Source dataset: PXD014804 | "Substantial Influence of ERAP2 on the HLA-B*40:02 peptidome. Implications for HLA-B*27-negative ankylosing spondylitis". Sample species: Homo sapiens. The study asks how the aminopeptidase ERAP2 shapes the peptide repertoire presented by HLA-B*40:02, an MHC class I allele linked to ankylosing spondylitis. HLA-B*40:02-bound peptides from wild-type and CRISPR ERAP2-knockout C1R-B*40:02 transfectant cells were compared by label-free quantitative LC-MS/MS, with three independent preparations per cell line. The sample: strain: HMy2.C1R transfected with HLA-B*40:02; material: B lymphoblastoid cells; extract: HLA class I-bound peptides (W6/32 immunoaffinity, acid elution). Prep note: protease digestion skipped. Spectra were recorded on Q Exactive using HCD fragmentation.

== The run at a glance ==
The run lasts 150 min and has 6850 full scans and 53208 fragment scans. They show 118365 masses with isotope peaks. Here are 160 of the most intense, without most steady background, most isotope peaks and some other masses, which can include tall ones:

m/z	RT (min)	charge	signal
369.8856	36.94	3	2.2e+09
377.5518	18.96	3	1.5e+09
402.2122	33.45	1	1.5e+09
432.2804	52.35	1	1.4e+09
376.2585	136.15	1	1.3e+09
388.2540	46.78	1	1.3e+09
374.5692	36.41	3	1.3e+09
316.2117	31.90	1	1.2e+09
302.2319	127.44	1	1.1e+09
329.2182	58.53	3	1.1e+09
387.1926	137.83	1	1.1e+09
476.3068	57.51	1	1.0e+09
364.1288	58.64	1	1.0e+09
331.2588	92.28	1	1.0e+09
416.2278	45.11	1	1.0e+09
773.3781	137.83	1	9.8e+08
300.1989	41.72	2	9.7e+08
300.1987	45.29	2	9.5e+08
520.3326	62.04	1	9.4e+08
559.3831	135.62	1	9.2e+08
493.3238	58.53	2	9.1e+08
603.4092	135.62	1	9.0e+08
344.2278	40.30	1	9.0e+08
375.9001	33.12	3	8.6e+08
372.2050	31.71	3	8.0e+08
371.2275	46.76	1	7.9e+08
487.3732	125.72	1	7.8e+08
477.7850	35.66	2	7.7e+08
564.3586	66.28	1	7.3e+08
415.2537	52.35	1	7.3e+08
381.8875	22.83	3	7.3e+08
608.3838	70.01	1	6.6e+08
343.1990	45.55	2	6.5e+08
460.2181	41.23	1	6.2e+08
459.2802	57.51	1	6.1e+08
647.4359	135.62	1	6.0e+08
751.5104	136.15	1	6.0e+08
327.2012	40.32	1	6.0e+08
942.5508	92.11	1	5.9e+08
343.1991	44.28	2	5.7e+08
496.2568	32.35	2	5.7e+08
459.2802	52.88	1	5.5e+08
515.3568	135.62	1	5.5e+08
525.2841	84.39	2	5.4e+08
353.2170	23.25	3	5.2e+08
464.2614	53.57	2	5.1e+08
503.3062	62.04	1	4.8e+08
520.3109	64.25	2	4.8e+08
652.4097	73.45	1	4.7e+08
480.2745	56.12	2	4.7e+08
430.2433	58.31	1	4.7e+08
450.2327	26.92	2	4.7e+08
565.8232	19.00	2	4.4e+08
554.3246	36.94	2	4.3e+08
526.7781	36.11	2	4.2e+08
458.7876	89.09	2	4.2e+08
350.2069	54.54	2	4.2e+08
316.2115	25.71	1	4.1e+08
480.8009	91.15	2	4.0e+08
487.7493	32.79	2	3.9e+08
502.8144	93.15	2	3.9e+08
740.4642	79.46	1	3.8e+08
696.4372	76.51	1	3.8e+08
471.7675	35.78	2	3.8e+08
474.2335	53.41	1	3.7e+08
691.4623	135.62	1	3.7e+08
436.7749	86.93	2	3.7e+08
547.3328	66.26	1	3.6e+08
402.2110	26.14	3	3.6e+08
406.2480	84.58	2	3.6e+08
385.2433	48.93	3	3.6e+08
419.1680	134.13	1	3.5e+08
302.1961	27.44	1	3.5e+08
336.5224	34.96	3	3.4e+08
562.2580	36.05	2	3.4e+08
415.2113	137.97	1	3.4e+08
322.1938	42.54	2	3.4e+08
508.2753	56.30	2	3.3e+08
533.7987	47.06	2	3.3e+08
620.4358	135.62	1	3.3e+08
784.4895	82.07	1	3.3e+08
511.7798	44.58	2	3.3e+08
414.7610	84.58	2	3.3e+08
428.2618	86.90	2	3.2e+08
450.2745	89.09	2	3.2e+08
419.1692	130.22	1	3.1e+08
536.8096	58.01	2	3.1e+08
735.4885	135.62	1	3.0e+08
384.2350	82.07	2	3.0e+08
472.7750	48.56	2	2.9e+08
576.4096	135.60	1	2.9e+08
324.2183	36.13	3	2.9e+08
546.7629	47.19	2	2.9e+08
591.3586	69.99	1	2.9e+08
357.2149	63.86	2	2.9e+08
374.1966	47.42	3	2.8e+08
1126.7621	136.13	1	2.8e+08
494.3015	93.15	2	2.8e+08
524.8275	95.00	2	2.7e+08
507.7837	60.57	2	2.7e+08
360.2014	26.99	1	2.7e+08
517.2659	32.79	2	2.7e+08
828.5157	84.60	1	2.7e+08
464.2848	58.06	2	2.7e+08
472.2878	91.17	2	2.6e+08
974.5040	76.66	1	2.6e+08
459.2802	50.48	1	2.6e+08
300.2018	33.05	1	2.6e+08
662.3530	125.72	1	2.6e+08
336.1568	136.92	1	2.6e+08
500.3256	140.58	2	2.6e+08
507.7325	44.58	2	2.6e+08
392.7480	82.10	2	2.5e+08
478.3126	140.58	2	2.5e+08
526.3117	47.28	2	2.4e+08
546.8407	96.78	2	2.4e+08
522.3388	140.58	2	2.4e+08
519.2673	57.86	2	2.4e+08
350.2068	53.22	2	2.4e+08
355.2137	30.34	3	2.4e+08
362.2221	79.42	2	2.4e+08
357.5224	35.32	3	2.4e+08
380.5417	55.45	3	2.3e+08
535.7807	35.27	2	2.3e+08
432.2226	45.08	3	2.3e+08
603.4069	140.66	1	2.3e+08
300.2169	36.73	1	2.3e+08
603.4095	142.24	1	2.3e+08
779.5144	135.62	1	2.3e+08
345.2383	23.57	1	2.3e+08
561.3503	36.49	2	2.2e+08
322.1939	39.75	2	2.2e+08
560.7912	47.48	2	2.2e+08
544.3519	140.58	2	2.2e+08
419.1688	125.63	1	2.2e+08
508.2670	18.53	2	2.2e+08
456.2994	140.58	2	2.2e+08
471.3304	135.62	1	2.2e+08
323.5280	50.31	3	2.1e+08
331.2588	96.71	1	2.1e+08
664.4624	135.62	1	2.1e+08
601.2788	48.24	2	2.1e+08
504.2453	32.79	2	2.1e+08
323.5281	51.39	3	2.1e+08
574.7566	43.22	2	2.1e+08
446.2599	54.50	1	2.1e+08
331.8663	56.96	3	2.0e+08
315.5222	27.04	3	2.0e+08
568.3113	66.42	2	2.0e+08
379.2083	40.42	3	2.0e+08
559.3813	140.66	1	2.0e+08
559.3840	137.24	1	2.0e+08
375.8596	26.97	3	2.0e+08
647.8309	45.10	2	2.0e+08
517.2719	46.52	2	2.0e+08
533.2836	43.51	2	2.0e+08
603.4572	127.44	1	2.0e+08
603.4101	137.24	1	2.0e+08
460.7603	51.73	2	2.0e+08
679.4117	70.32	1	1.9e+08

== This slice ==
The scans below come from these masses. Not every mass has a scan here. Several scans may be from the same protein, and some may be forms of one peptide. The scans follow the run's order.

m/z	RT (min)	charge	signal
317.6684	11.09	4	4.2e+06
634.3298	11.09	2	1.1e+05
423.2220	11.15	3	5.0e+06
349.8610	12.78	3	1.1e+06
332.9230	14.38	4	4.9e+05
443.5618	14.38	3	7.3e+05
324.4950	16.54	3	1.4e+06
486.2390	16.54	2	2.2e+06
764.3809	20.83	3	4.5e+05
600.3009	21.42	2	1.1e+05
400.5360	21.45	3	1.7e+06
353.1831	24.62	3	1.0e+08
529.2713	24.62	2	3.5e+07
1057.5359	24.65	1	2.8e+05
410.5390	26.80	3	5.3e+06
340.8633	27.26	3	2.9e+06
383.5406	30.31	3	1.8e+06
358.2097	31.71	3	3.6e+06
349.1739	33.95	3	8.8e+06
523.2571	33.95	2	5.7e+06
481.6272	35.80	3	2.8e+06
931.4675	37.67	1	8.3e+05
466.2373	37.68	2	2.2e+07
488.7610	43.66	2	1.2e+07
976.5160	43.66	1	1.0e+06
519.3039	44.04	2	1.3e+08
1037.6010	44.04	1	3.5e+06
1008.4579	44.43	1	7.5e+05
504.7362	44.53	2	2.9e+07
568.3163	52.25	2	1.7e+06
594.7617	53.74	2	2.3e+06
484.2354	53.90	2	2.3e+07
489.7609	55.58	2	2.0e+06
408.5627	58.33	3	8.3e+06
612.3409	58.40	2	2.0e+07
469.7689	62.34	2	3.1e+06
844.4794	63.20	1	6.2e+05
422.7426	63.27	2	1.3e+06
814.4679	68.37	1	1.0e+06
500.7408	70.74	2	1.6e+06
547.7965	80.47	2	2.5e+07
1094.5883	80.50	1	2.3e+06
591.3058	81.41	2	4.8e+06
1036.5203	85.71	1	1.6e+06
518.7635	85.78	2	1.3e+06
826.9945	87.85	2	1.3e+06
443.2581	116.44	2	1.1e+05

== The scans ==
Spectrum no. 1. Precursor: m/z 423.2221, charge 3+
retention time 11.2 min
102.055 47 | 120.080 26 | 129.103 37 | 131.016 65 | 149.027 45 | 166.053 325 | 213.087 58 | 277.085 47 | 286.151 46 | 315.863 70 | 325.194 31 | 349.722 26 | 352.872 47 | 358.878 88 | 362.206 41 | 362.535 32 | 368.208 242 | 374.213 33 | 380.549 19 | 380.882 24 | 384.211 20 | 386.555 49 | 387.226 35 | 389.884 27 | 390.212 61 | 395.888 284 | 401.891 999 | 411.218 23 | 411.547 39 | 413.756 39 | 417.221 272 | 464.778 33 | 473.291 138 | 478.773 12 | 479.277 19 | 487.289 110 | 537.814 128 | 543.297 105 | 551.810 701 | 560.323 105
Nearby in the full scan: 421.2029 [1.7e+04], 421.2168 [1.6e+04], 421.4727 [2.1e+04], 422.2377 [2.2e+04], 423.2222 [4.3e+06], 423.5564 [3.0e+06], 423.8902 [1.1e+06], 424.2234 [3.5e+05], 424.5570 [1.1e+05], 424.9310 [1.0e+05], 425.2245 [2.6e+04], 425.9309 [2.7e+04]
Suggested sequence: REKKRQFEM[+15.9949]
P(correct): 0.90
Fragment annotation: 401.89 is prec-CH4SO+++ | 551.81 is b8++ | 166.05 is y1 | 417.22 is prec-H2O+++ | 487.29 is b7++ | 543.30 is b8-NH3++ | 102.06 is imm(E) | 277.09 is y2-H2O | 286.15 is b2 | 413.76 is b6++ | 349.72 is b5++ | 120.08 is imm(F) | 478.77 is b7-NH3++

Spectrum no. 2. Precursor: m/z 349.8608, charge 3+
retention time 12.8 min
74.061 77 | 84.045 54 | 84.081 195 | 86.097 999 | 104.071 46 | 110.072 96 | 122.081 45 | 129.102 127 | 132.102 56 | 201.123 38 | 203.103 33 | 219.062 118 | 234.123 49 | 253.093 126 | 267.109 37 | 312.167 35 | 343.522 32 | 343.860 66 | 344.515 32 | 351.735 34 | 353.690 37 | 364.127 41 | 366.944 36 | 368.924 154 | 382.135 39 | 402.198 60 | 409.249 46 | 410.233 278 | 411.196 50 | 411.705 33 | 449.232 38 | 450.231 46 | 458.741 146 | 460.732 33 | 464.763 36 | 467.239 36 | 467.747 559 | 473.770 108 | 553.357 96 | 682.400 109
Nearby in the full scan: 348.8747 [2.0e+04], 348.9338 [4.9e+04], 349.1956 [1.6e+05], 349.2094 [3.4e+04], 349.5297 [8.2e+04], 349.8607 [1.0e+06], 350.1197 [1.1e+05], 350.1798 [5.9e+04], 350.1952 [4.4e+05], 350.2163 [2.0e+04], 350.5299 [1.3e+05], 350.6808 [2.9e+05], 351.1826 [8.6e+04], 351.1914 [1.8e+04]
Suggested sequence: IDHEHRKL
P(correct): 0.95
Fragment annotation: 86.10 is imm(L/I) | 467.75 is y7++ | 410.23 is y6++ | 84.08 is imm(K-NH3) | 458.74 is b7++ | 253.09 is internal-DH | 682.40 is y5 | 110.07 is imm(H) | 553.36 is y4 | 343.86 is prec-H2O+++ | 132.10 is y1 | 84.05 is imm(E-H2O) | 450.23 is b7-NH3++ | 364.13 is internal-DHE-H2O | 382.14 is internal-DHE | 201.12 is a2 | 267.11 is internal-HE | 312.17 is y7+++

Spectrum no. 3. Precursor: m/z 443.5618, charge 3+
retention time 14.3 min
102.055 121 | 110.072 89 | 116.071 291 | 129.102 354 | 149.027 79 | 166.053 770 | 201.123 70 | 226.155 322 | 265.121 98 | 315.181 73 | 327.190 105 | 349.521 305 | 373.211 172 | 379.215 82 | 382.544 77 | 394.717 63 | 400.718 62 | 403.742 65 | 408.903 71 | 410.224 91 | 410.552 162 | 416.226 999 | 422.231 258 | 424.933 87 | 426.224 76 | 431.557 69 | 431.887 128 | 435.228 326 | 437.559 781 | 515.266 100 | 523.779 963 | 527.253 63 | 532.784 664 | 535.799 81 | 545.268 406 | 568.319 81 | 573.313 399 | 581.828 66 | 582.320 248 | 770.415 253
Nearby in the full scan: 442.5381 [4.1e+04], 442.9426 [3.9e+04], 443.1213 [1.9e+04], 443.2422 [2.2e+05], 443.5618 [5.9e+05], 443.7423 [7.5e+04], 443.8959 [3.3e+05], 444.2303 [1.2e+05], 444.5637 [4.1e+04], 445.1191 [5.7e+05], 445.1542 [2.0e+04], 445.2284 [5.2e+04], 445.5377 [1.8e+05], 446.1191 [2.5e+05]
Suggested sequence: EEKRLRHDVM[+15.9949]
P(correct): 0.90
Fragment annotation: 523.78 is b8-H2O++ | 437.56 is prec-H2O+++ | 166.05 is y1 | 532.78 is b8++ | 573.31 is b9-H2O++ | 422.23 is prec-CH4SO+++ | 582.32 is b9++ | 102.06 is a1 | 265.12 is y2 | 110.07 is imm(H) | 535.80 is y8++ | 201.12 is y2-CH4SO

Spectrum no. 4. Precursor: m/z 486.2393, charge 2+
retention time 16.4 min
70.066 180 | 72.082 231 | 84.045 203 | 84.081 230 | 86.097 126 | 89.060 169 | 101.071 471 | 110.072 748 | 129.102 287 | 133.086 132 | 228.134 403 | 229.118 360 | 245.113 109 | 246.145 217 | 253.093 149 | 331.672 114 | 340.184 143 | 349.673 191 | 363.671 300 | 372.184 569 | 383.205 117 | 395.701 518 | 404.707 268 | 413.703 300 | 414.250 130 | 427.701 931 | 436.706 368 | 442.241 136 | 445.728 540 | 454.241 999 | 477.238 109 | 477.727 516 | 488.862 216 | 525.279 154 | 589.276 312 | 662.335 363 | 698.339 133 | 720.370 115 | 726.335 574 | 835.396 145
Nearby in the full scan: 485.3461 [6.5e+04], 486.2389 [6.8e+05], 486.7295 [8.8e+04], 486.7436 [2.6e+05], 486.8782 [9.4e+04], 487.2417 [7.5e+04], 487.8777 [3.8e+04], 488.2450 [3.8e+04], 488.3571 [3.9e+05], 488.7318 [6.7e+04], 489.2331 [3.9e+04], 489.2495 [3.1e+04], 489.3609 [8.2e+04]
Suggested sequence: REGVM[+15.9949]HQV
P(correct): 0.98
Fragment annotation: 454.24 is prec-CH4SO++ | 427.70 is b7++ | 110.07 is imm(H) | 726.34 is b6 | 477.73 is prec-NH3++ | 101.07 is imm(Q) | 228.13 is y2-H2O | 662.34 is b6-CH4SO | 229.12 is y2-NH3 | 589.28 is b5 | 363.67 is b6++ | 72.08 is imm(V) | 246.15 is y2 | 84.05 is imm(E-H2O) | 525.28 is b5-CH4SO | 442.24 is b4 | 698.34 is a6 | 383.21 is y3 | 477.24 is prec-H2O++

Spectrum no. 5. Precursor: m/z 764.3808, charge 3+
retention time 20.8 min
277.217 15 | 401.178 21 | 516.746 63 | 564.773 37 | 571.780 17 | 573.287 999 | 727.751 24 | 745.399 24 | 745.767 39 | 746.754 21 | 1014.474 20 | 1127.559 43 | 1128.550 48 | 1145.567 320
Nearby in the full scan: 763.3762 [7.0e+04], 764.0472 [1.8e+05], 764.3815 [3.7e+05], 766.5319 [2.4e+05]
Suggested sequence: no confident match

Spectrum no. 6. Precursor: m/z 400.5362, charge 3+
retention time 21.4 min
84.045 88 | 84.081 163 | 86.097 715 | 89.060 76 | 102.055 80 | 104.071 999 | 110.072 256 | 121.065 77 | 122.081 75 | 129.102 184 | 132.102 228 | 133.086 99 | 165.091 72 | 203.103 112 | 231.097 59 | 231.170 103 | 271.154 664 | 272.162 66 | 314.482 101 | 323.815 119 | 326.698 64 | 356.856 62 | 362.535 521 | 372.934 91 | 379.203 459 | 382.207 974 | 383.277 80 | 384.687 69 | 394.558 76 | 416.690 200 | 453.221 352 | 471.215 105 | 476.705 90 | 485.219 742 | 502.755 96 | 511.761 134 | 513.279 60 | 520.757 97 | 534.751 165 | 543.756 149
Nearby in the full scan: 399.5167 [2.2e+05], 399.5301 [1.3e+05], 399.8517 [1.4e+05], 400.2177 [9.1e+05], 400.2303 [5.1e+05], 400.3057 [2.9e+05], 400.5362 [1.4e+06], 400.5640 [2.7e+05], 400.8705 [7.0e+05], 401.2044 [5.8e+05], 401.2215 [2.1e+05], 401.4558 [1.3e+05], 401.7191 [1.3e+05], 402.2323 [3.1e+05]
Suggested sequence: RDM[+15.9949]EQRHVL
P(correct): 0.99
Fragment annotation: 485.22 is b7++ | 86.10 is imm(L/I) | 379.20 is prec-CH4SO+++ | 110.07 is imm(H) | 132.10 is y1 | 416.69 is b6++ | 534.75 is b8++ | 231.17 is y2 | 476.71 is b7-NH3++ | 84.05 is imm(E-H2O) | 102.06 is imm(E) | 326.70 is y5++

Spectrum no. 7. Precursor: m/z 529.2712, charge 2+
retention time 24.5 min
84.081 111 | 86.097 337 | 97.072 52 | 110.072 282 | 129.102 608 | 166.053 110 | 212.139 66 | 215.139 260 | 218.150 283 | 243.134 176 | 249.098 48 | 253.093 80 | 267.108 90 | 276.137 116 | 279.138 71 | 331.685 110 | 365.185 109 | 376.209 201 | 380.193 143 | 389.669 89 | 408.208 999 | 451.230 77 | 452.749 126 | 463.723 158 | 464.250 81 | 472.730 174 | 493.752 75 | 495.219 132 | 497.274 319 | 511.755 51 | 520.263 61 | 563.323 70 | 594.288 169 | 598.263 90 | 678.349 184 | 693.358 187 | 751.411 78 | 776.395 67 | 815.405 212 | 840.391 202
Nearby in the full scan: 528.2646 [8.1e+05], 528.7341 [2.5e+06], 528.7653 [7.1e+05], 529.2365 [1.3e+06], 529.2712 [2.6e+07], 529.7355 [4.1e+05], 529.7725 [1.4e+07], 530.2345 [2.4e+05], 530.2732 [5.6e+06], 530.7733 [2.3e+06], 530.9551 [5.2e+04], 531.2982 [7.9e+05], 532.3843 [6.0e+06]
Suggested sequence: IEHDVVM[+15.9949]KA
P(correct): 0.99
Fragment annotation: 408.21 is y7++ | 86.10 is imm(L/I) | 497.27 is prec-CH4SO++ | 218.15 is y2 | 110.07 is imm(H) | 215.14 is a2 | 815.41 is y7 | 840.39 is b7 | 376.21 is y7-CH4SO++ | 693.36 is b6 | 678.35 is y6 | 243.13 is b2 | 472.73 is y8++ | 594.29 is b5 | 463.72 is y8-H2O++ | 380.19 is b3 | 495.22 is b4 | 276.14 is internal-M[+15.9949]K | 84.08 is imm(K-NH3) | 365.19 is y3 | 267.11 is internal-EH | 464.25 is y4 | 253.09 is internal-HD | 751.41 is y7-CH4SO | 451.23 is internal-HDVV | 563.32 is y5 | 776.40 is b7-CH4SO | 520.26 is prec-H2O++ | 249.10 is internal-EH-H2O

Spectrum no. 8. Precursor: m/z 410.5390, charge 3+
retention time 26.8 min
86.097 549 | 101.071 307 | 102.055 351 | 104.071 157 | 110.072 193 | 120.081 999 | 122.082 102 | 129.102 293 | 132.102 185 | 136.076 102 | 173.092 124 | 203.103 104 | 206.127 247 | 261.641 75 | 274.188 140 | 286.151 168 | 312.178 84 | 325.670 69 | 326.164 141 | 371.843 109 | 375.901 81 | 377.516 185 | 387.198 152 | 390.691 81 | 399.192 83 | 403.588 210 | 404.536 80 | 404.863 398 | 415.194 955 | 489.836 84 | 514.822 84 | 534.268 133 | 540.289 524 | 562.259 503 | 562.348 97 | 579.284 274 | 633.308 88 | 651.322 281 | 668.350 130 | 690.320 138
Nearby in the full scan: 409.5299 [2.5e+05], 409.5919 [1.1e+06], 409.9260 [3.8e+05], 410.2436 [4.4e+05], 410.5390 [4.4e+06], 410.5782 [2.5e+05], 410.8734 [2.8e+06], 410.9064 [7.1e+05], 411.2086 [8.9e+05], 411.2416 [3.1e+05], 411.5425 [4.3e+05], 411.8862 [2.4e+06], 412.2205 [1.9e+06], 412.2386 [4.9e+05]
Suggested sequence: REEFQEHRV
P(correct): 0.99
Fragment annotation: 120.08 is imm(F) | 415.19 is b3 | 540.29 is y4 | 562.26 is b4 | 404.86 is prec-NH3+++ | 102.06 is imm(E) | 101.07 is imm(Q) | 651.32 is y5-NH3 | 206.13 is y3++ | 110.07 is imm(H) | 286.15 is b2 | 387.20 is a3 | 326.16 is y5-NH3++ | 274.19 is y2 | 690.32 is b5 | 534.27 is a4 | 668.35 is y5 | 404.54 is prec-H2O+++ | 261.64 is y4-H2O++ | 325.67 is y5-H2O++

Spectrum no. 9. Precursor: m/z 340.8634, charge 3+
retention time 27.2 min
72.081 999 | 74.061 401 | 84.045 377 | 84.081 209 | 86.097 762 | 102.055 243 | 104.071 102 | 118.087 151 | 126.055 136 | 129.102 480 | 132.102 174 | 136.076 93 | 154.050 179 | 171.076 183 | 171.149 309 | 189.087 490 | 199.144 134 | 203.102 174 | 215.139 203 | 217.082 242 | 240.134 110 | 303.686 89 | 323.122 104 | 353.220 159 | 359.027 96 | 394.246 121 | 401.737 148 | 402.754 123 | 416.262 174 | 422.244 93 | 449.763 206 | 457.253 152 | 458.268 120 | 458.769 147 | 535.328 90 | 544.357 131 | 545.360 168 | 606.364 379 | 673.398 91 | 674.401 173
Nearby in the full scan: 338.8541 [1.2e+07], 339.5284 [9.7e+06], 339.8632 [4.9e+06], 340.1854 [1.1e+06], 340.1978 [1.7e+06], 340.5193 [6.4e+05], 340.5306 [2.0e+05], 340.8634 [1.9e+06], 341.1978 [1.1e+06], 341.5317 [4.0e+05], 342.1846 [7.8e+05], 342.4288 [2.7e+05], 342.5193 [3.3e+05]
Suggested sequence: SEVVAIKKM[+15.9949]
P(correct): 0.99
Fragment annotation: 72.08 is imm(V) | 86.10 is imm(L/I) | 189.09 is a2 | 606.36 is y5 | 84.05 is imm(E-H2O) | 171.15 is internal-VV-CO | 102.06 is imm(E) | 217.08 is b2 | 84.08 is imm(K-NH3) | 353.22 is y6++ | 199.14 is internal-VV | 402.75 is y7++ | 458.27 is y8-H2O++ | 422.24 is y3 | 535.33 is y4 | 303.69 is y5++

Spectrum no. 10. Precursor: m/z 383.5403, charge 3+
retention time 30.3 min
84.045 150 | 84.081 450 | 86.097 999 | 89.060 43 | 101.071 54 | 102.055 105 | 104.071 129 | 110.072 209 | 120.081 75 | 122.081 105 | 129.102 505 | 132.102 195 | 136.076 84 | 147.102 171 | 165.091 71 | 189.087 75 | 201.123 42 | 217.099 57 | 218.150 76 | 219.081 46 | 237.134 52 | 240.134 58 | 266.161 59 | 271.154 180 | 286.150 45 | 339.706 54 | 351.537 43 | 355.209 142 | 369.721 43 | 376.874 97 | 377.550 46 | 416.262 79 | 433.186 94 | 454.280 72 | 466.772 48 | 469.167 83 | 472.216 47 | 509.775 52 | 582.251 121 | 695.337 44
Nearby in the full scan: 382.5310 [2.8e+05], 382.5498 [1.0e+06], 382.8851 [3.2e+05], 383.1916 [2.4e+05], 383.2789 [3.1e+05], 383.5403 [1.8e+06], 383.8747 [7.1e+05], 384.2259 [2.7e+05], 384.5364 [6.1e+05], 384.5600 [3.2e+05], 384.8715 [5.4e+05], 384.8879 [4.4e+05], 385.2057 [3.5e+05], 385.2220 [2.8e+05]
Suggested sequence: SEHDLLVHKA
P(correct): 0.99
Fragment annotation: 86.10 is imm(L/I) | 84.08 is imm(K-NH3) | 110.07 is imm(H) | 84.05 is imm(E-H2O) | 355.21 is y3 | 582.25 is b5 | 102.06 is imm(E) | 469.17 is b4 | 218.15 is y2 | 189.09 is a2 | 454.28 is y4 | 466.77 is y8++ | 695.34 is b6 | 201.12 is y2-NH3

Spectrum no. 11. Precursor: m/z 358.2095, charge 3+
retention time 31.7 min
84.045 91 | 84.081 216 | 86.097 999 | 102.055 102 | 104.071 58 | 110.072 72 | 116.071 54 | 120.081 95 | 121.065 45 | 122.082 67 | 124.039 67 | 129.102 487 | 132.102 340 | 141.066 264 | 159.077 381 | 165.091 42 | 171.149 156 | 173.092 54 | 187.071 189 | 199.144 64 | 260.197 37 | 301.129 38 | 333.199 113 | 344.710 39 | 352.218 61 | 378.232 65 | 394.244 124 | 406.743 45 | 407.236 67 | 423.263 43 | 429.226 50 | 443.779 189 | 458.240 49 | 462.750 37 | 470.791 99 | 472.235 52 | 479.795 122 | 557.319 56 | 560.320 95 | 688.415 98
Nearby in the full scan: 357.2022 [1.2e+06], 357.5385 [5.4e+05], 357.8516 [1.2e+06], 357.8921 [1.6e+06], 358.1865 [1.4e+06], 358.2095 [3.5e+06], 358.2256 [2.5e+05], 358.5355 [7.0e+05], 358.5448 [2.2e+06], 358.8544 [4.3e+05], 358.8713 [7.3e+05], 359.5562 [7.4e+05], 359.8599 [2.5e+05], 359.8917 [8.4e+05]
Suggested sequence: GEVVKHYKI
P(correct): 0.99
Fragment annotation: 86.10 is imm(L/I) | 159.08 is a2 | 132.10 is y1 | 84.08 is imm(K-NH3) | 187.07 is b2 | 443.78 is y7++ | 171.15 is internal-VV-CO | 394.24 is y6++ | 102.06 is imm(E) | 688.42 is y5 | 560.32 is y4 | 84.05 is imm(E-H2O) | 110.07 is imm(H) | 199.14 is internal-VV | 557.32 is internal-KHYK | 429.23 is internal-KHY | 423.26 is y3 | 344.71 is y5++ | 301.13 is internal-HY | 462.75 is b8-NH3++ | 260.20 is y2

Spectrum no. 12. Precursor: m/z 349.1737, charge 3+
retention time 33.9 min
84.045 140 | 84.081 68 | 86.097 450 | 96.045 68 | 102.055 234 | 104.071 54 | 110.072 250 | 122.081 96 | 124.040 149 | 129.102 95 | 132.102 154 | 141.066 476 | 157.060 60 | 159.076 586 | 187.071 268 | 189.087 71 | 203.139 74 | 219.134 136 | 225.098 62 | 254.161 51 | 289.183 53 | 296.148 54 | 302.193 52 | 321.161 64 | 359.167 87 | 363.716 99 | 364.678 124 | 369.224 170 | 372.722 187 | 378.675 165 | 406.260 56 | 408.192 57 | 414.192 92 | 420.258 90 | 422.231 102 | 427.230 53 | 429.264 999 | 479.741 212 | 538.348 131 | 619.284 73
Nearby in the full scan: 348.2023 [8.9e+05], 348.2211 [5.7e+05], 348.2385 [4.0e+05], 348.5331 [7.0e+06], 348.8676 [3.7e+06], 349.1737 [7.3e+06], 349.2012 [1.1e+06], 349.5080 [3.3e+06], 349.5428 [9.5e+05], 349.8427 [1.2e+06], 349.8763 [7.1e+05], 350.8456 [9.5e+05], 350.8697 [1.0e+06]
Suggested sequence: SDRPYSHAL
P(correct): 0.95
Fragment annotation: 86.10 is imm(L/I) | 110.07 is imm(H) | 479.74 is y8++ | 132.10 is y1 | 422.23 is y7++ | 359.17 is b3 | 203.14 is y2 | 619.28 is b5 | 427.23 is y4

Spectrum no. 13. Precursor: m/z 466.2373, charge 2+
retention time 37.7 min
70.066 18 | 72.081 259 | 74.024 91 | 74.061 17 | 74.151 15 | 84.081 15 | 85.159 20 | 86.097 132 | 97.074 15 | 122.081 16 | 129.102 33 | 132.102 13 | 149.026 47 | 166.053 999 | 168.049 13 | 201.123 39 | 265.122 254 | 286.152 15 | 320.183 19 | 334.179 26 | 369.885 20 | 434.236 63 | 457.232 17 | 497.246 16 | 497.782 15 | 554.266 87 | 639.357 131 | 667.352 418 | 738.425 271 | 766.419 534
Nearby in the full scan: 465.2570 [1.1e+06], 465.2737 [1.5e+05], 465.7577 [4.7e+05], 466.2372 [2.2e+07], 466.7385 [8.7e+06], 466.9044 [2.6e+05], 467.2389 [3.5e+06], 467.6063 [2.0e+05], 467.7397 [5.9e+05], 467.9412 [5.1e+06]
Suggested sequence: REGPGGLVM[+15.9949]
P(correct): 0.99
Fragment annotation: 166.05 is y1 | 766.42 is b8 | 667.35 is b7 | 738.43 is a8 | 72.08 is imm(V) | 265.12 is y2 | 86.10 is imm(L/I) | 639.36 is a7 | 554.27 is b6 | 434.24 is prec-CH4SO++ | 201.12 is y2-CH4SO | 334.18 is b7++ | 70.07 is imm(P) | 457.23 is prec-H2O++ | 497.25 is b5 | 286.15 is b2

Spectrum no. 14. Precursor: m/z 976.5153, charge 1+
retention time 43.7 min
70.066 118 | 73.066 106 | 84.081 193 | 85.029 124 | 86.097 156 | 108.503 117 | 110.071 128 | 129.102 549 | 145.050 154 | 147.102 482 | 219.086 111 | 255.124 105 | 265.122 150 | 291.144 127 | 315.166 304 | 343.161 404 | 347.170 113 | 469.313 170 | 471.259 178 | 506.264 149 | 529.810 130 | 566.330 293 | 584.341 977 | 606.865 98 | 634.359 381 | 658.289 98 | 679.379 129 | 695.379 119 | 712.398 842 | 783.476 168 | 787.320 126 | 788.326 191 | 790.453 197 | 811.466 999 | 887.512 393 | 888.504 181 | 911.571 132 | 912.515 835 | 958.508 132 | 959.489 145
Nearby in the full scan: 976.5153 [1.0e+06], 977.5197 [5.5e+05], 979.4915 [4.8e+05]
Suggested sequence: GEGVKLQVM[+15.9949]
P(correct): 0.99
Fragment annotation: 811.47 is b8 | 584.34 is b6 | 712.40 is b7 | 912.52 is prec-CH4SO | 343.16 is b4 | 634.36 is y5 | 315.17 is a4 | 566.33 is b6-H2O | 790.45 is y7 | 84.08 is imm(K-NH3) | 471.26 is b5 | 469.31 is internal-VKLQ | 783.48 is a8 | 86.10 is imm(L/I) | 265.12 is y2 | 506.26 is y4 | 959.49 is prec-NH3 | 958.51 is prec-H2O | 695.38 is b7-NH3

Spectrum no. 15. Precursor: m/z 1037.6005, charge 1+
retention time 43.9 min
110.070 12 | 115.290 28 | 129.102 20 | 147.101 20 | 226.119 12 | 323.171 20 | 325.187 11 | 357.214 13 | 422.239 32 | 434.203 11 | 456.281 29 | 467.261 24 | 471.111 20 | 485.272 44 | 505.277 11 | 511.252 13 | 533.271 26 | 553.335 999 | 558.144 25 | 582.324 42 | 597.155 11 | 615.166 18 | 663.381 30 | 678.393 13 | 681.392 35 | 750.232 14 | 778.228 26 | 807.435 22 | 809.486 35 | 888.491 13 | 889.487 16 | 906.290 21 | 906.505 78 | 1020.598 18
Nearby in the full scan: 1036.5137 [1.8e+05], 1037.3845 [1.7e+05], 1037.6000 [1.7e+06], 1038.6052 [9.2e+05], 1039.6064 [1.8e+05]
Suggested sequence: VEKQPPQVL
P(correct): 0.99
Fragment annotation: 553.34 is y5 | 906.51 is b8 | 485.27 is b4 | 582.32 is b5 | 681.39 is y6 | 809.49 is y7 | 422.24 is internal-PPQV | 456.28 is y4 | 467.26 is b4-H2O | 807.44 is b7 | 323.17 is internal-QPP | 357.21 is b3 | 888.49 is b8-H2O | 226.12 is internal-QP | 325.19 is internal-PQV

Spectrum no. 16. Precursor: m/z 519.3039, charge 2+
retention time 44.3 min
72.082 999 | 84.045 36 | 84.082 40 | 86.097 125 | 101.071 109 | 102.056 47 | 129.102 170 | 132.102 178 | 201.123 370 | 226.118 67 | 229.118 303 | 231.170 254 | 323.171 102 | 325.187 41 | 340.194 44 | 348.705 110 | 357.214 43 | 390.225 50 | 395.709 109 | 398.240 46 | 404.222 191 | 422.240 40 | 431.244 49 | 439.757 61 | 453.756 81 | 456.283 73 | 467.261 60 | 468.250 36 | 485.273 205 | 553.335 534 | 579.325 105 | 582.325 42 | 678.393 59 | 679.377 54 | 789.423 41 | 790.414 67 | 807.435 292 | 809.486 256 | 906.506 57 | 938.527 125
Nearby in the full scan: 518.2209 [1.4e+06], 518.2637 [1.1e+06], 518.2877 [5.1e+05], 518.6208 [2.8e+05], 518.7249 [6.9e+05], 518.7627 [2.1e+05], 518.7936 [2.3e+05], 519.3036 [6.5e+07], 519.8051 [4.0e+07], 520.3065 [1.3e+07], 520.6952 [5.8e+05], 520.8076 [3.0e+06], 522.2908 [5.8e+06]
Same neutral mass as scan 15, at another charge and at about the same time. Recurring here: that scan's b3, b4, b5, b7, b8, y4, y5 and y7.
Suggested sequence: VEKQPPQVL
P(correct): 0.99
Fragment annotation: 72.08 is imm(V) | 553.34 is y5 | 201.12 is a2 | 229.12 is b2 | 807.44 is b7 | 809.49 is y7 | 231.17 is y2 | 485.27 is b4 | 404.22 is b7++ | 132.10 is y1 | 938.53 is y8 | 86.10 is imm(L/I) | 101.07 is imm(Q) | 395.71 is b7-NH3++ | 323.17 is internal-QPP | 453.76 is b8++ | 456.28 is y4 | 226.12 is internal-QP | 790.41 is b7-NH3 | 467.26 is b4-H2O | 906.51 is b8 | 679.38 is b6 | 102.06 is imm(E) | 340.19 is b6++ | 357.21 is b3 | 582.33 is b5 | 789.42 is b7-H2O | 325.19 is internal-PQV | 422.24 is internal-PPQV | 84.08 is imm(K-NH3) | 468.25 is b4-NH3 | 84.05 is imm(E-H2O)

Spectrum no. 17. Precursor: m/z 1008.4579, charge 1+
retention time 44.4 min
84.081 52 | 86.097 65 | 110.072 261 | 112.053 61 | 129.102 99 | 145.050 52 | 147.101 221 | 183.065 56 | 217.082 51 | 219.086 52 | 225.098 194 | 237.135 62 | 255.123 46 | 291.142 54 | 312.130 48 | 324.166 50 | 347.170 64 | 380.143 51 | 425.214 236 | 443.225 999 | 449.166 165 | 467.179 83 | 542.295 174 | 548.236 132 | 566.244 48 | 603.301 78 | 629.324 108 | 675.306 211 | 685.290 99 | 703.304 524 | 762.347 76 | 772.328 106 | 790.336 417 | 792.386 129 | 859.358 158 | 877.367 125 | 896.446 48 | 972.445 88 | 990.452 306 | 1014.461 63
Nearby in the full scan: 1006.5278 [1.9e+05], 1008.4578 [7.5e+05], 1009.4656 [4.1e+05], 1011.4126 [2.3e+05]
Suggested sequence: SEYSVHSSL
P(correct): 0.90
Fragment annotation: 443.23 is y4 | 703.30 is b6 | 790.34 is b7 | 990.45 is prec-H2O | 110.07 is imm(H) | 425.21 is y4-H2O | 675.31 is a6 | 225.10 is internal-HS | 542.30 is y5 | 449.17 is b4-H2O | 859.36 is b8-H2O | 548.24 is b5-H2O | 792.39 is y7 | 877.37 is b8 | 629.32 is y6 | 772.33 is b7-H2O | 685.29 is b6-H2O | 467.18 is b4 | 86.10 is imm(L/I) | 237.14 is internal-VH | 380.14 is b3 | 217.08 is b2 | 324.17 is internal-SVH | 566.24 is b5 | 312.13 is internal-HSS

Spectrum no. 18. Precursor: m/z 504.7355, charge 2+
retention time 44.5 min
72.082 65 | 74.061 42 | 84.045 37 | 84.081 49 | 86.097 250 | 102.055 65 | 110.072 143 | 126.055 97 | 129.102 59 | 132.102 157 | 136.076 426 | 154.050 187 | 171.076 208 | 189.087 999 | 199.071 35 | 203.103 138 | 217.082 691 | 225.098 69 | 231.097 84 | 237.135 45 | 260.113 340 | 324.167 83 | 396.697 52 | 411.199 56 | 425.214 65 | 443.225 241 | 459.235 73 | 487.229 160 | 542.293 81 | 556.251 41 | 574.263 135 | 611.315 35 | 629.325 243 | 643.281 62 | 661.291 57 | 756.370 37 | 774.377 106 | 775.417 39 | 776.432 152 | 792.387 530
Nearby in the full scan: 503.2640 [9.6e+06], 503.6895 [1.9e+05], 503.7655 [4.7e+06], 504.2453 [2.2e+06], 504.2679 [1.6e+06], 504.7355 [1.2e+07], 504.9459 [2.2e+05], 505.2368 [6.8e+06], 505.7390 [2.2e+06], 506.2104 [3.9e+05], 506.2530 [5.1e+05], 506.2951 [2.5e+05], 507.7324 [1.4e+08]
Same neutral mass as scan 17, in a different charge state and at about the same time. The peaks in common include scan 17's b2, y4, y5, y6 and y7.
Suggested sequence: SEYSVHSSL
P(correct): 0.99
Fragment annotation: 189.09 is a2 | 217.08 is b2 | 792.39 is y7 | 136.08 is imm(Y) | 86.10 is imm(L/I) | 629.33 is y6 | 443.23 is y4 | 487.23 is internal-YSVH | 132.10 is y1 | 110.07 is imm(H) | 774.38 is y7-H2O | 324.17 is internal-SVH | 542.29 is y5 | 225.10 is internal-HS | 72.08 is imm(V) | 425.21 is y4-H2O | 102.06 is imm(E) | 411.20 is internal-SVHS | 396.70 is y7++ | 237.14 is internal-VH | 84.05 is imm(E-H2O) | 199.07 is b2-H2O | 611.32 is y6-H2O

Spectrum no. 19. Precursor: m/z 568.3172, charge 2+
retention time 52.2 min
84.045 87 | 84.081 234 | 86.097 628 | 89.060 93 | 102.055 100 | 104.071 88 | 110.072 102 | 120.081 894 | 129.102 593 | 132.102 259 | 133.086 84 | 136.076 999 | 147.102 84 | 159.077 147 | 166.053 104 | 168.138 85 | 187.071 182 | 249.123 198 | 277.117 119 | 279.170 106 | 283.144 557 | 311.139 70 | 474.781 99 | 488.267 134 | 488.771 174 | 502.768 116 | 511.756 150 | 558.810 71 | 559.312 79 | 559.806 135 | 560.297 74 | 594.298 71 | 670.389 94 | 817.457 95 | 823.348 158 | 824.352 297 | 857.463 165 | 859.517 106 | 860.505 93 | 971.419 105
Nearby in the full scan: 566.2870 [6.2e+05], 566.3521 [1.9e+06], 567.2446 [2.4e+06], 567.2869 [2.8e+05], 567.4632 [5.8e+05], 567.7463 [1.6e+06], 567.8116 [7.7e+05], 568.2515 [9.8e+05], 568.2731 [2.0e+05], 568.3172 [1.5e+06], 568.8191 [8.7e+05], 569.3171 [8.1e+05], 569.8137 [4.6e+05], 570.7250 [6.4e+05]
Suggested sequence: FEKRPAQFL
P(correct): 0.90
Fragment annotation: 120.08 is imm(F) | 86.10 is imm(L/I) | 132.10 is y1 | 84.08 is imm(K-NH3) | 249.12 is a2 | 857.46 is b7 | 559.81 is prec-NH3++ | 277.12 is b2 | 502.77 is b8++ | 279.17 is y2 | 859.52 is y7 | 102.06 is imm(E) | 84.05 is imm(E-H2O) | 559.31 is prec-H2O++

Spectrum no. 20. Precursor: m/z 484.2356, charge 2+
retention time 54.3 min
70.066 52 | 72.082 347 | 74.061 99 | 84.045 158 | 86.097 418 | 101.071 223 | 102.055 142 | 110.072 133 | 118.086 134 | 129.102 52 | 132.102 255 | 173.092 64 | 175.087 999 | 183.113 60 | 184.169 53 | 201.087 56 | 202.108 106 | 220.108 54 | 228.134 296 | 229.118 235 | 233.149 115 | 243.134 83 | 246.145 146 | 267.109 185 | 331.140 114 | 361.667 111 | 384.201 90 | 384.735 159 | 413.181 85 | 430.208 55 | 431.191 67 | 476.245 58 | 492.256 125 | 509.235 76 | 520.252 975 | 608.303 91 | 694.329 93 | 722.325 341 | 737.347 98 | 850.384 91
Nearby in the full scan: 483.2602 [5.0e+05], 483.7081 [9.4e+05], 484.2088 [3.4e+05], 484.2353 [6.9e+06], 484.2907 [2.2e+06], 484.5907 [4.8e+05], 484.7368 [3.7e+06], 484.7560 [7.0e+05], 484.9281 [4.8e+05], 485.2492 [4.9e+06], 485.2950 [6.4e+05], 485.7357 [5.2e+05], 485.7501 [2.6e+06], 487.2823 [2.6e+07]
Suggested sequence: unassigned

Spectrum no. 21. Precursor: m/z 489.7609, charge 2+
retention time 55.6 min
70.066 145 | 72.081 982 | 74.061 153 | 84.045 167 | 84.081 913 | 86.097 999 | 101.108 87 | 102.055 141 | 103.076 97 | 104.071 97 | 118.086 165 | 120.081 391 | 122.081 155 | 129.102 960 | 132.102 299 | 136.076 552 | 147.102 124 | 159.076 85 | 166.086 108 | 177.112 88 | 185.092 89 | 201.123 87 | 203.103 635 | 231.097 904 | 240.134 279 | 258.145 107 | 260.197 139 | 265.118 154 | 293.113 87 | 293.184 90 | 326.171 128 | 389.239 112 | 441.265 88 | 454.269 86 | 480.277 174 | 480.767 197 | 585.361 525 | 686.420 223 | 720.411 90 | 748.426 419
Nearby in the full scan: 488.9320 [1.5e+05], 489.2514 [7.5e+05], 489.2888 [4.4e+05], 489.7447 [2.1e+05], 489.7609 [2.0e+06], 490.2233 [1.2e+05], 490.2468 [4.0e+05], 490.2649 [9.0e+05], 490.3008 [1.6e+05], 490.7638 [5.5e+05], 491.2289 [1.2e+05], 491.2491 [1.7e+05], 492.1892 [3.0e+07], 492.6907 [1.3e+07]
Suggested sequence: TEYPVEKL
P(correct): 0.99
Fragment annotation: 86.10 is imm(L/I) | 72.08 is imm(V) | 84.08 is imm(K-NH3) | 231.10 is b2 | 203.10 is a2 | 136.08 is imm(Y) | 585.36 is y5 | 748.43 is y6 | 132.10 is y1 | 240.13 is internal-EK-H2O | 84.05 is imm(E-H2O) | 265.12 is internal-EY-CO | 74.06 is a1 | 70.07 is imm(P) | 102.06 is imm(E) | 260.20 is y2 | 326.17 is internal-PVE | 389.24 is y3 | 258.15 is internal-EK | 293.18 is y5++ | 293.11 is internal-EY | 101.11 is imm(K)

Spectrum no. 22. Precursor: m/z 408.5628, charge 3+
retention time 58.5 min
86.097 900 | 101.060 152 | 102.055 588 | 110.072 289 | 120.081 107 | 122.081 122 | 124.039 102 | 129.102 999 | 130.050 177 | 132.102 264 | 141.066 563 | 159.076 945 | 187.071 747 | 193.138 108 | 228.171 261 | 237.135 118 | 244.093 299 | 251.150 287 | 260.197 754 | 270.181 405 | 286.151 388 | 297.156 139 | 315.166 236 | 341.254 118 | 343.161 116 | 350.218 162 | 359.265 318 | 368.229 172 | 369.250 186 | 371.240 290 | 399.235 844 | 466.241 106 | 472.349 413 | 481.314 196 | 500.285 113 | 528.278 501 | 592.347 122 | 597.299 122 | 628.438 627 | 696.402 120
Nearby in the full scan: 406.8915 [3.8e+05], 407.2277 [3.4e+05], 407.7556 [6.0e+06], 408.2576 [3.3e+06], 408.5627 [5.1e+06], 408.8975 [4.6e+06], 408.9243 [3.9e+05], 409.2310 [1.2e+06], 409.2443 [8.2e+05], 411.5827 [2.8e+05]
Suggested sequence: RELESQLHVL
P(correct): 0.99
Fragment annotation: 86.10 is imm(L/I) | 399.24 is b3 | 102.06 is imm(E) | 528.28 is b4 | 286.15 is b2 | 371.24 is a3 | 110.07 is imm(H) | 132.10 is y1 | 481.31 is y4 | 368.23 is y3 | 350.22 is y3-H2O | 597.30 is b5-H2O | 592.35 is y5-NH3 | 696.40 is y6 | 500.29 is a4 | 466.24 is internal-SQLH
Another precursor seems to contribute: GEGVIVKI [z=2] - 187.07 is b2 | 244.09 is b3 | 260.20 is y2 | 343.16 is b4 | 359.27 is y3 | 472.35 is y4 | 628.44 is y6

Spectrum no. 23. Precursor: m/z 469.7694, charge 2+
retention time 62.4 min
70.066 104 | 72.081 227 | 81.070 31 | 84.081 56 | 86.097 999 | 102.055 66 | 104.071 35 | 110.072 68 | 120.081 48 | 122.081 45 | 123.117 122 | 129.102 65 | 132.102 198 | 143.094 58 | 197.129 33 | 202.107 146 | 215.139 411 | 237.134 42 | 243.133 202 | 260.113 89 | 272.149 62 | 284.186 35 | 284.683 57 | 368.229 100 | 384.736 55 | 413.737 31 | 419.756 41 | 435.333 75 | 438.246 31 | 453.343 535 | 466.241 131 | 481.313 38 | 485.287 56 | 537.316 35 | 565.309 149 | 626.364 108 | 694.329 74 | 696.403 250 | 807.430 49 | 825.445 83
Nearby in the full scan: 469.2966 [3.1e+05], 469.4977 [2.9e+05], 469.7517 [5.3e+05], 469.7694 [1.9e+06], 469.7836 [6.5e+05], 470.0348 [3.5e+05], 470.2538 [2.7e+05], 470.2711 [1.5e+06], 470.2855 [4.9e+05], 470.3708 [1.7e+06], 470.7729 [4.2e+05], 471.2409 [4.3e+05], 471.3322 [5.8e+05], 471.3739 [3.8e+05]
Against scan 22, the neutral mass is about 285.14 Da lighter. The peaks in common include that scan's y1, y3, y4 and y6. Shifted by that mass: scan 22's b4 to 243.13 (b2 here).
Suggested sequence: LESQLHVL
P(correct): 0.99
Fragment annotation: 86.10 is imm(L/I) | 215.14 is a2 | 696.40 is y6 | 72.08 is imm(V) | 243.13 is b2 | 132.10 is y1 | 466.24 is internal-SQLH | 368.23 is y3 | 825.45 is y7 | 110.07 is imm(H) | 102.06 is imm(E) | 807.43 is b7 | 237.13 is internal-HV | 481.31 is y4

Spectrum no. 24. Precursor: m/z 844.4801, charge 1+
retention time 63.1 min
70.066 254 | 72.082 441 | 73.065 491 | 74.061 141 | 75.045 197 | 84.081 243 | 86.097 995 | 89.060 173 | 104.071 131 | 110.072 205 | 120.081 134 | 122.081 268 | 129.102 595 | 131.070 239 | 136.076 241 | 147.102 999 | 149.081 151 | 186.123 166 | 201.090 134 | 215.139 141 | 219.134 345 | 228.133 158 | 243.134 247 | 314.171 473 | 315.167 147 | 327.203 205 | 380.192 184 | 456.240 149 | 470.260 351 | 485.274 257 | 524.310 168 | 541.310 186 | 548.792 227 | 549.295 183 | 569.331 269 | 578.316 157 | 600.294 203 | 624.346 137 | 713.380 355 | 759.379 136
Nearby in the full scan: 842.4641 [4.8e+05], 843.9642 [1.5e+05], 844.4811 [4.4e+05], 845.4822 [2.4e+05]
Suggested sequence: LEAVGVASV
P(correct): 0.99
Fragment annotation: 86.10 is imm(L/I) | 314.17 is b3 | 72.08 is imm(V) | 713.38 is y8-H2O | 470.26 is b5 | 569.33 is b6 | 243.13 is b2 | 327.20 is internal-AVGV | 228.13 is internal-AVG | 315.17 is internal-GVAS | 215.14 is a2

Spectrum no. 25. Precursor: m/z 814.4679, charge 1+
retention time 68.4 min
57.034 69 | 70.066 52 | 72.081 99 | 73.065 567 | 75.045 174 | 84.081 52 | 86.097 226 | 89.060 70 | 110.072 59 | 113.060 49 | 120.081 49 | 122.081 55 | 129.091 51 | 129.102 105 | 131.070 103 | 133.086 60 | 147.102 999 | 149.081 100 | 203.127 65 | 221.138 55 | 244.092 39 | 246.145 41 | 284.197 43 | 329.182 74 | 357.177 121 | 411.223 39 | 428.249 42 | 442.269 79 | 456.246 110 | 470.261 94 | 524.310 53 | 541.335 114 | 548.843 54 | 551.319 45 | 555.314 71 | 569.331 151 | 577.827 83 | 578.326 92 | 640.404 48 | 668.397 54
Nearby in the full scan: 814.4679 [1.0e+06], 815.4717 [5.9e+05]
Suggested sequence: LDAGLVVQ
P(correct): 0.40
Also possible: EINIVVGA (0.30); GEGIIVVGA (0.15)
Fragment annotation, taking the likeliest candidate: 86.10 is imm(L/I) | 569.33 is b6 | 357.18 is b4 | 541.34 is a6 | 72.08 is imm(V) | 470.26 is b5 | 442.27 is a5 | 329.18 is a4 | 668.40 is b7 | 640.40 is a7 | 551.32 is b6-H2O | 246.15 is y2

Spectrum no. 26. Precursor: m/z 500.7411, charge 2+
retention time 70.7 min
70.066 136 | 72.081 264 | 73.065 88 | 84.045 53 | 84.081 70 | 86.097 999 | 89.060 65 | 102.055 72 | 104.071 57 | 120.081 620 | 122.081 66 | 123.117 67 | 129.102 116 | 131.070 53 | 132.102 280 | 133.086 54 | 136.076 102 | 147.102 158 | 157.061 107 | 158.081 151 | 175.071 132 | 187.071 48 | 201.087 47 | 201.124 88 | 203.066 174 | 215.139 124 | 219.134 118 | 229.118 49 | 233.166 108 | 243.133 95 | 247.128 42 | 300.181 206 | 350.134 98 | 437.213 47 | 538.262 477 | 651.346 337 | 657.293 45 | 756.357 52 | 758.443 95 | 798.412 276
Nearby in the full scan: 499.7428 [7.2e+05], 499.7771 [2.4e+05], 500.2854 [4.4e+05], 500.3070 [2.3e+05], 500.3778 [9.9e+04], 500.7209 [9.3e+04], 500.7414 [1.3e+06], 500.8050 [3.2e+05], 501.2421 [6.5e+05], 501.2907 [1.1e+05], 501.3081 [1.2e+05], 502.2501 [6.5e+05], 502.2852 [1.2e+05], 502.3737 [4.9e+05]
Suggested sequence: SDFITRDF
P(correct): 0.99
Fragment annotation: 86.10 is imm(L/I) | 120.08 is imm(F) | 538.26 is y4 | 651.35 is y5 | 798.41 is y6 | 203.07 is b2 | 175.07 is a2 | 215.14 is internal-IT | 350.13 is b3 | 437.21 is y3

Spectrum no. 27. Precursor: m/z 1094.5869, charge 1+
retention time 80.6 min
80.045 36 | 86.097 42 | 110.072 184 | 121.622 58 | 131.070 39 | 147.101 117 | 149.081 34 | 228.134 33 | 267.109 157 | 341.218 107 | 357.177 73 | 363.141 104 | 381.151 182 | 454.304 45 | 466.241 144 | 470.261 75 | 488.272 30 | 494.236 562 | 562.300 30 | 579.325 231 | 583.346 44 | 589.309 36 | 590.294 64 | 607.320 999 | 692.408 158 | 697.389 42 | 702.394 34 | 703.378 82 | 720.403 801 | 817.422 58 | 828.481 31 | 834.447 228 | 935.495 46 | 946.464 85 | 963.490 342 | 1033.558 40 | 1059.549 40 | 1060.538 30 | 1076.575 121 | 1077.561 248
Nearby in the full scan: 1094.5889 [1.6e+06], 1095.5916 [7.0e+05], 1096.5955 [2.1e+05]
Suggested sequence: HENLLINEL
P(correct): 0.99
Fragment annotation: 607.32 is b5 | 720.40 is b6 | 494.24 is b4 | 963.49 is b8 | 1077.56 is prec-NH3 | 579.33 is a5 | 834.45 is b7 | 110.07 is imm(H) | 381.15 is b3 | 692.41 is a6 | 267.11 is b2 | 466.24 is a4 | 1076.58 is prec-H2O | 341.22 is internal-NLL | 946.46 is b8-NH3 | 703.38 is b6-NH3 | 470.26 is y4-H2O | 357.18 is y3-H2O | 590.29 is b5-NH3 | 817.42 is b7-NH3 | 935.50 is a8 | 454.30 is internal-NLLI | 583.35 is y5-H2O | 86.10 is imm(L/I) | 589.31 is b5-H2O | 702.39 is b6-H2O | 228.13 is internal-NL | 828.48 is y7 | 488.27 is y4

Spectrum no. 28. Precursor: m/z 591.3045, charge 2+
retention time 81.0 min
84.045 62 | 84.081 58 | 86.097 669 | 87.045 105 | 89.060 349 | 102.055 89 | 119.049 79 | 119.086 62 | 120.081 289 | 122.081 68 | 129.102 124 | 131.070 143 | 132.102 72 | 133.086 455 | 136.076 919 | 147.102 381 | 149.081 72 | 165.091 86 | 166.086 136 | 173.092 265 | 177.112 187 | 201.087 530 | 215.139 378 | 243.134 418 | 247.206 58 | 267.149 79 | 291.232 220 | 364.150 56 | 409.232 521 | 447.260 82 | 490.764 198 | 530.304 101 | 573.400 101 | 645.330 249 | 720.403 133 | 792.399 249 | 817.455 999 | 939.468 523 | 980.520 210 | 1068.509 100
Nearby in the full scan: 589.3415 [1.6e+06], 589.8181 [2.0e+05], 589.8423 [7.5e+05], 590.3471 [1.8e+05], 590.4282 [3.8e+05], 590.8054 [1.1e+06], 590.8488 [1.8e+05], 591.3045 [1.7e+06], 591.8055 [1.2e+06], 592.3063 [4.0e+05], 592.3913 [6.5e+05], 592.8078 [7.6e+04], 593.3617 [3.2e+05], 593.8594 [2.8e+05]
Suggested sequence: IEFFDQNRL
P(correct): 0.90
Fragment annotation: 86.10 is imm(L/I) | 939.47 is y7 | 243.13 is b2 | 215.14 is a2 | 120.08 is imm(F) | 645.33 is y5 | 792.40 is y6 | 530.30 is y4 | 1068.51 is y8 | 102.06 is imm(E) | 132.10 is y1 | 84.05 is imm(E-H2O)

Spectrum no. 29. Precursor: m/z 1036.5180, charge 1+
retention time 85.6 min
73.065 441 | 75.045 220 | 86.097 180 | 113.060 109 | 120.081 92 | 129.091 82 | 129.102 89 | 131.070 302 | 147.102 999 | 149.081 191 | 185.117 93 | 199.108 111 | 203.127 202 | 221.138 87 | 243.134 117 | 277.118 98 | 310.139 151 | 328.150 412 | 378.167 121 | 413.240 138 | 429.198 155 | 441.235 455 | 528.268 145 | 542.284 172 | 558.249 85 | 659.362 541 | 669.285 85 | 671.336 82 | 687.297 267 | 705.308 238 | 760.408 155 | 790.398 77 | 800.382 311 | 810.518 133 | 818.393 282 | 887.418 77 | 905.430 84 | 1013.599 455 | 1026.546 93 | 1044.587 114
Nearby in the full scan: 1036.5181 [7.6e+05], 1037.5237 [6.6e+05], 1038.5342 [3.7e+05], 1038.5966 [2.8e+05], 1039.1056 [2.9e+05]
Suggested sequence: FETPTEISL
P(correct): 0.99
Fragment annotation: 659.36 is y6 | 441.24 is internal-PTEI | 328.15 is internal-ETP | 800.38 is b7-H2O | 818.39 is b7 | 687.30 is b6-H2O | 705.31 is b6 | 86.10 is imm(L/I) | 760.41 is y7 | 429.20 is internal-ETPT | 310.14 is internal-ETP-H2O | 528.27 is internal-PTEIS | 378.17 is b3 | 277.12 is b2 | 120.08 is imm(F) | 905.43 is b8 | 887.42 is b8-H2O | 790.40 is a7

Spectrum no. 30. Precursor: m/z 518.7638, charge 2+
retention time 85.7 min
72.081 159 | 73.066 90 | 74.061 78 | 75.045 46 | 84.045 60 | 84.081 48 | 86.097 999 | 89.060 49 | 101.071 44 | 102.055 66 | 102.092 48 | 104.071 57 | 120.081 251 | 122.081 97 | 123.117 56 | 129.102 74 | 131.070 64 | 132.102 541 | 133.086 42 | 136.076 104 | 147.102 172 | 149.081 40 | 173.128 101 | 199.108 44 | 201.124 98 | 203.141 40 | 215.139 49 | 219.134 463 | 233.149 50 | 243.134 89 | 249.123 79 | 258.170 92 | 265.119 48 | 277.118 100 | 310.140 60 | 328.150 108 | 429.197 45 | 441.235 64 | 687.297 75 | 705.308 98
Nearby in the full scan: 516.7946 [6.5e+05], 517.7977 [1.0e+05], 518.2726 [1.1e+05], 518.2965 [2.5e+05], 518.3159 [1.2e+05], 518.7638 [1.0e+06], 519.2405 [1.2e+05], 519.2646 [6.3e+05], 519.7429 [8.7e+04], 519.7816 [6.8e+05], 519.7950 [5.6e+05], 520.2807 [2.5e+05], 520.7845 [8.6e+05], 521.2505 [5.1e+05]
Suggested sequence: FETPTEISL
P(correct): 0.99
Fragment annotation: 86.10 is imm(L/I) | 132.10 is y1 | 219.13 is y2 | 120.08 is imm(F) | 328.15 is internal-ETP | 277.12 is b2 | 705.31 is b6 | 201.12 is y2-H2O | 243.13 is internal-EI | 249.12 is a2 | 74.06 is imm(T) | 687.30 is b6-H2O | 102.06 is imm(E) | 441.24 is internal-PTEI | 84.05 is imm(E-H2O) | 310.14 is internal-ETP-H2O | 215.14 is internal-EI-CO | 429.20 is internal-ETPT | 199.11 is internal-TP

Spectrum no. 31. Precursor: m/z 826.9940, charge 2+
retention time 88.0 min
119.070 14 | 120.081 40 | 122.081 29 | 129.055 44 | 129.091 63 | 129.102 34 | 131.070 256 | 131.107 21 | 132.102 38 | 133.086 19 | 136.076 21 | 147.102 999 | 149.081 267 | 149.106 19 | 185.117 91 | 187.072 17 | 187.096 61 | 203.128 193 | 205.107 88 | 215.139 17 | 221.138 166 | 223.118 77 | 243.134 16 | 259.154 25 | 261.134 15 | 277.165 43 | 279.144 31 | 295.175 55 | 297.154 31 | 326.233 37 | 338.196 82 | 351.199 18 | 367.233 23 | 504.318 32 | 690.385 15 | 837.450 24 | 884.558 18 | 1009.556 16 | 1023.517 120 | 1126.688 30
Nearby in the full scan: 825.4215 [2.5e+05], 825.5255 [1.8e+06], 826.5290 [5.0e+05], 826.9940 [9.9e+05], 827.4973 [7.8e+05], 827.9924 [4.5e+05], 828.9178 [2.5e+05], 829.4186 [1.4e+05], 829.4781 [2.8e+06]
Suggested sequence: no peptide assigned

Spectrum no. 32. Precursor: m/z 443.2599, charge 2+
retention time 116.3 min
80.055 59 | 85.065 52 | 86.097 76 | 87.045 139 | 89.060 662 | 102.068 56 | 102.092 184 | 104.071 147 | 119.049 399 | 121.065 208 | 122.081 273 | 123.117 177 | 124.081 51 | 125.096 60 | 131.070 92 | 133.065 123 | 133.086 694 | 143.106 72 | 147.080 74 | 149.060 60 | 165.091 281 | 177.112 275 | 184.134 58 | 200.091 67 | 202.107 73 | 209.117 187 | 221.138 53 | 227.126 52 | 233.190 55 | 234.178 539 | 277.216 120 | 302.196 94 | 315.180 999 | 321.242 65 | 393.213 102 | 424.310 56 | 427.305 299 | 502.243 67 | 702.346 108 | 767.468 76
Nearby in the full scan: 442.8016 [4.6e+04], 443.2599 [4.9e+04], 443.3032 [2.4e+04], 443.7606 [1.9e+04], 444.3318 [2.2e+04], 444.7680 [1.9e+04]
Suggested sequence: unidentified

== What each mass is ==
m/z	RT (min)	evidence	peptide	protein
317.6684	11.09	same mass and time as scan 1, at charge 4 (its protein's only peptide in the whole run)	REKKRQFEM[+15.9949]	PPP1R2B (or a close relative) (rests on one peptide)
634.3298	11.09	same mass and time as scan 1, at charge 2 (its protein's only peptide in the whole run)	REKKRQFEM[+15.9949]	PPP1R2B (or a close relative) (rests on one peptide)
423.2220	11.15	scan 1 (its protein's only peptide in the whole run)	REKKRQFEM[+15.9949]	PPP1R2B (or a close relative) (rests on one peptide)
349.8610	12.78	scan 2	IDHEHRKL	CSNK2A1 (or a close relative)
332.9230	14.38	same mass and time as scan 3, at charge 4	EEKRLRHDVM[+15.9949]	ADSL
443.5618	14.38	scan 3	EEKRLRHDVM[+15.9949]	ADSL
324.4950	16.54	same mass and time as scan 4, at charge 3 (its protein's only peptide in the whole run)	REGVM[+15.9949]HQV	TRIP12 (rests on one peptide)
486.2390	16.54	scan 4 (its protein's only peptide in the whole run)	REGVM[+15.9949]HQV	TRIP12 (rests on one peptide)
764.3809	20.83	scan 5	unknown	-
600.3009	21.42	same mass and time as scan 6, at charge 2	RDM[+15.9949]EQRHVL	ACAP1
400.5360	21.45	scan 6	RDM[+15.9949]EQRHVL	ACAP1
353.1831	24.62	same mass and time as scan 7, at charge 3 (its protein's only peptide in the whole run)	IEHDVVM[+15.9949]KA	C19orf53 (rests on one peptide)
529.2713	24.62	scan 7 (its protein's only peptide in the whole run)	IEHDVVM[+15.9949]KA	C19orf53 (rests on one peptide)
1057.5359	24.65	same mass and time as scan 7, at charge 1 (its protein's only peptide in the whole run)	IEHDVVM[+15.9949]KA	C19orf53 (rests on one peptide)
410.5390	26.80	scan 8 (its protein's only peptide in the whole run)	REEFQEHRV	TRMT61A (rests on one peptide)
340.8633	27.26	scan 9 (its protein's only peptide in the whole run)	SEVVAIKKM[+15.9949]	TAOK2 (or a close relative) (rests on one peptide)
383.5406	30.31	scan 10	SEHDLLVHKA	BFAR
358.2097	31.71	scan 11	GEVVKHYKI	LCK
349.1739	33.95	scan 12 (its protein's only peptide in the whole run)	SDRPYSHAL	RPL27 (rests on one peptide)
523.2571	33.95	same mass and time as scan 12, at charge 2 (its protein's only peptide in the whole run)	SDRPYSHAL	RPL27 (rests on one peptide)
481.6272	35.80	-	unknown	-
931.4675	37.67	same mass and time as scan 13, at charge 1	REGPGGLVM[+15.9949]	ACAP1
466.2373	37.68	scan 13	REGPGGLVM[+15.9949]	ACAP1
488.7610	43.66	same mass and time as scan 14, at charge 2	GEGVKLQVM[+15.9949]	KARS1
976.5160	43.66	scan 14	GEGVKLQVM[+15.9949]	KARS1
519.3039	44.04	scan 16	VEKQPPQVL	STAT6
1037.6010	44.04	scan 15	VEKQPPQVL	STAT6
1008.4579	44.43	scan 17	SEYSVHSSL	BUB1
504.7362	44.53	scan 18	SEYSVHSSL	BUB1
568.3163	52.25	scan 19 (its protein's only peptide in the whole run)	FEKRPAQFL	LRRC41 (rests on one peptide)
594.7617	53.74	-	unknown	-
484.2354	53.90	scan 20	unknown	-
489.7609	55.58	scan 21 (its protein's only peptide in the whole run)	TEYPVEKL	ACADM (rests on one peptide)
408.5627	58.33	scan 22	RELESQLHVL	TRAF3IP3
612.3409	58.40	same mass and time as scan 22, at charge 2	RELESQLHVL	TRAF3IP3
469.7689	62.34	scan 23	LESQLHVL	TRAF3IP3
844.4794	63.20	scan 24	LEAVGVASV	PGP
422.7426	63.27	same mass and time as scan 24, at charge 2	LEAVGVASV	PGP
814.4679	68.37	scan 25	LDAGLVVQ (only a guess)	-
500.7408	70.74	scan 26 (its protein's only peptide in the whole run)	SDFITRDF	CDC123 (rests on one peptide)
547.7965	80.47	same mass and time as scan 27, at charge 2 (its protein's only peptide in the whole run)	HENLLINEL	CEP20 (rests on one peptide)
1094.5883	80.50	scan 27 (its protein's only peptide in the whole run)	HENLLINEL	CEP20 (rests on one peptide)
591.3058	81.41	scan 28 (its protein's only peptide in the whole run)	IEFFDQNRL	BMI1 (rests on one peptide)
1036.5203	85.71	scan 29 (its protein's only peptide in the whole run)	FETPTEISL	CAMK4 (rests on one peptide)
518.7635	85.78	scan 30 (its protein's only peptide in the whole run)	FETPTEISL	CAMK4 (rests on one peptide)
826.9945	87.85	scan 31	unknown	-
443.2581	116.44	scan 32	unknown	-

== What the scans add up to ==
- Scans 6 and 13: 2 peptides of Arf-GAP with coiled-coil, ANK repeat and PH domain-containing protein 1 (ACAP1, Q15027). These scans cover residues 236-244 and 260-268 of its 740 residues.
- Scans 22 and 23: 2 peptides of TRAF3-interacting JNK-activating modulator (TRAF3IP3, Q9Y228). These scans cover residues 337-346 of its 551 residues.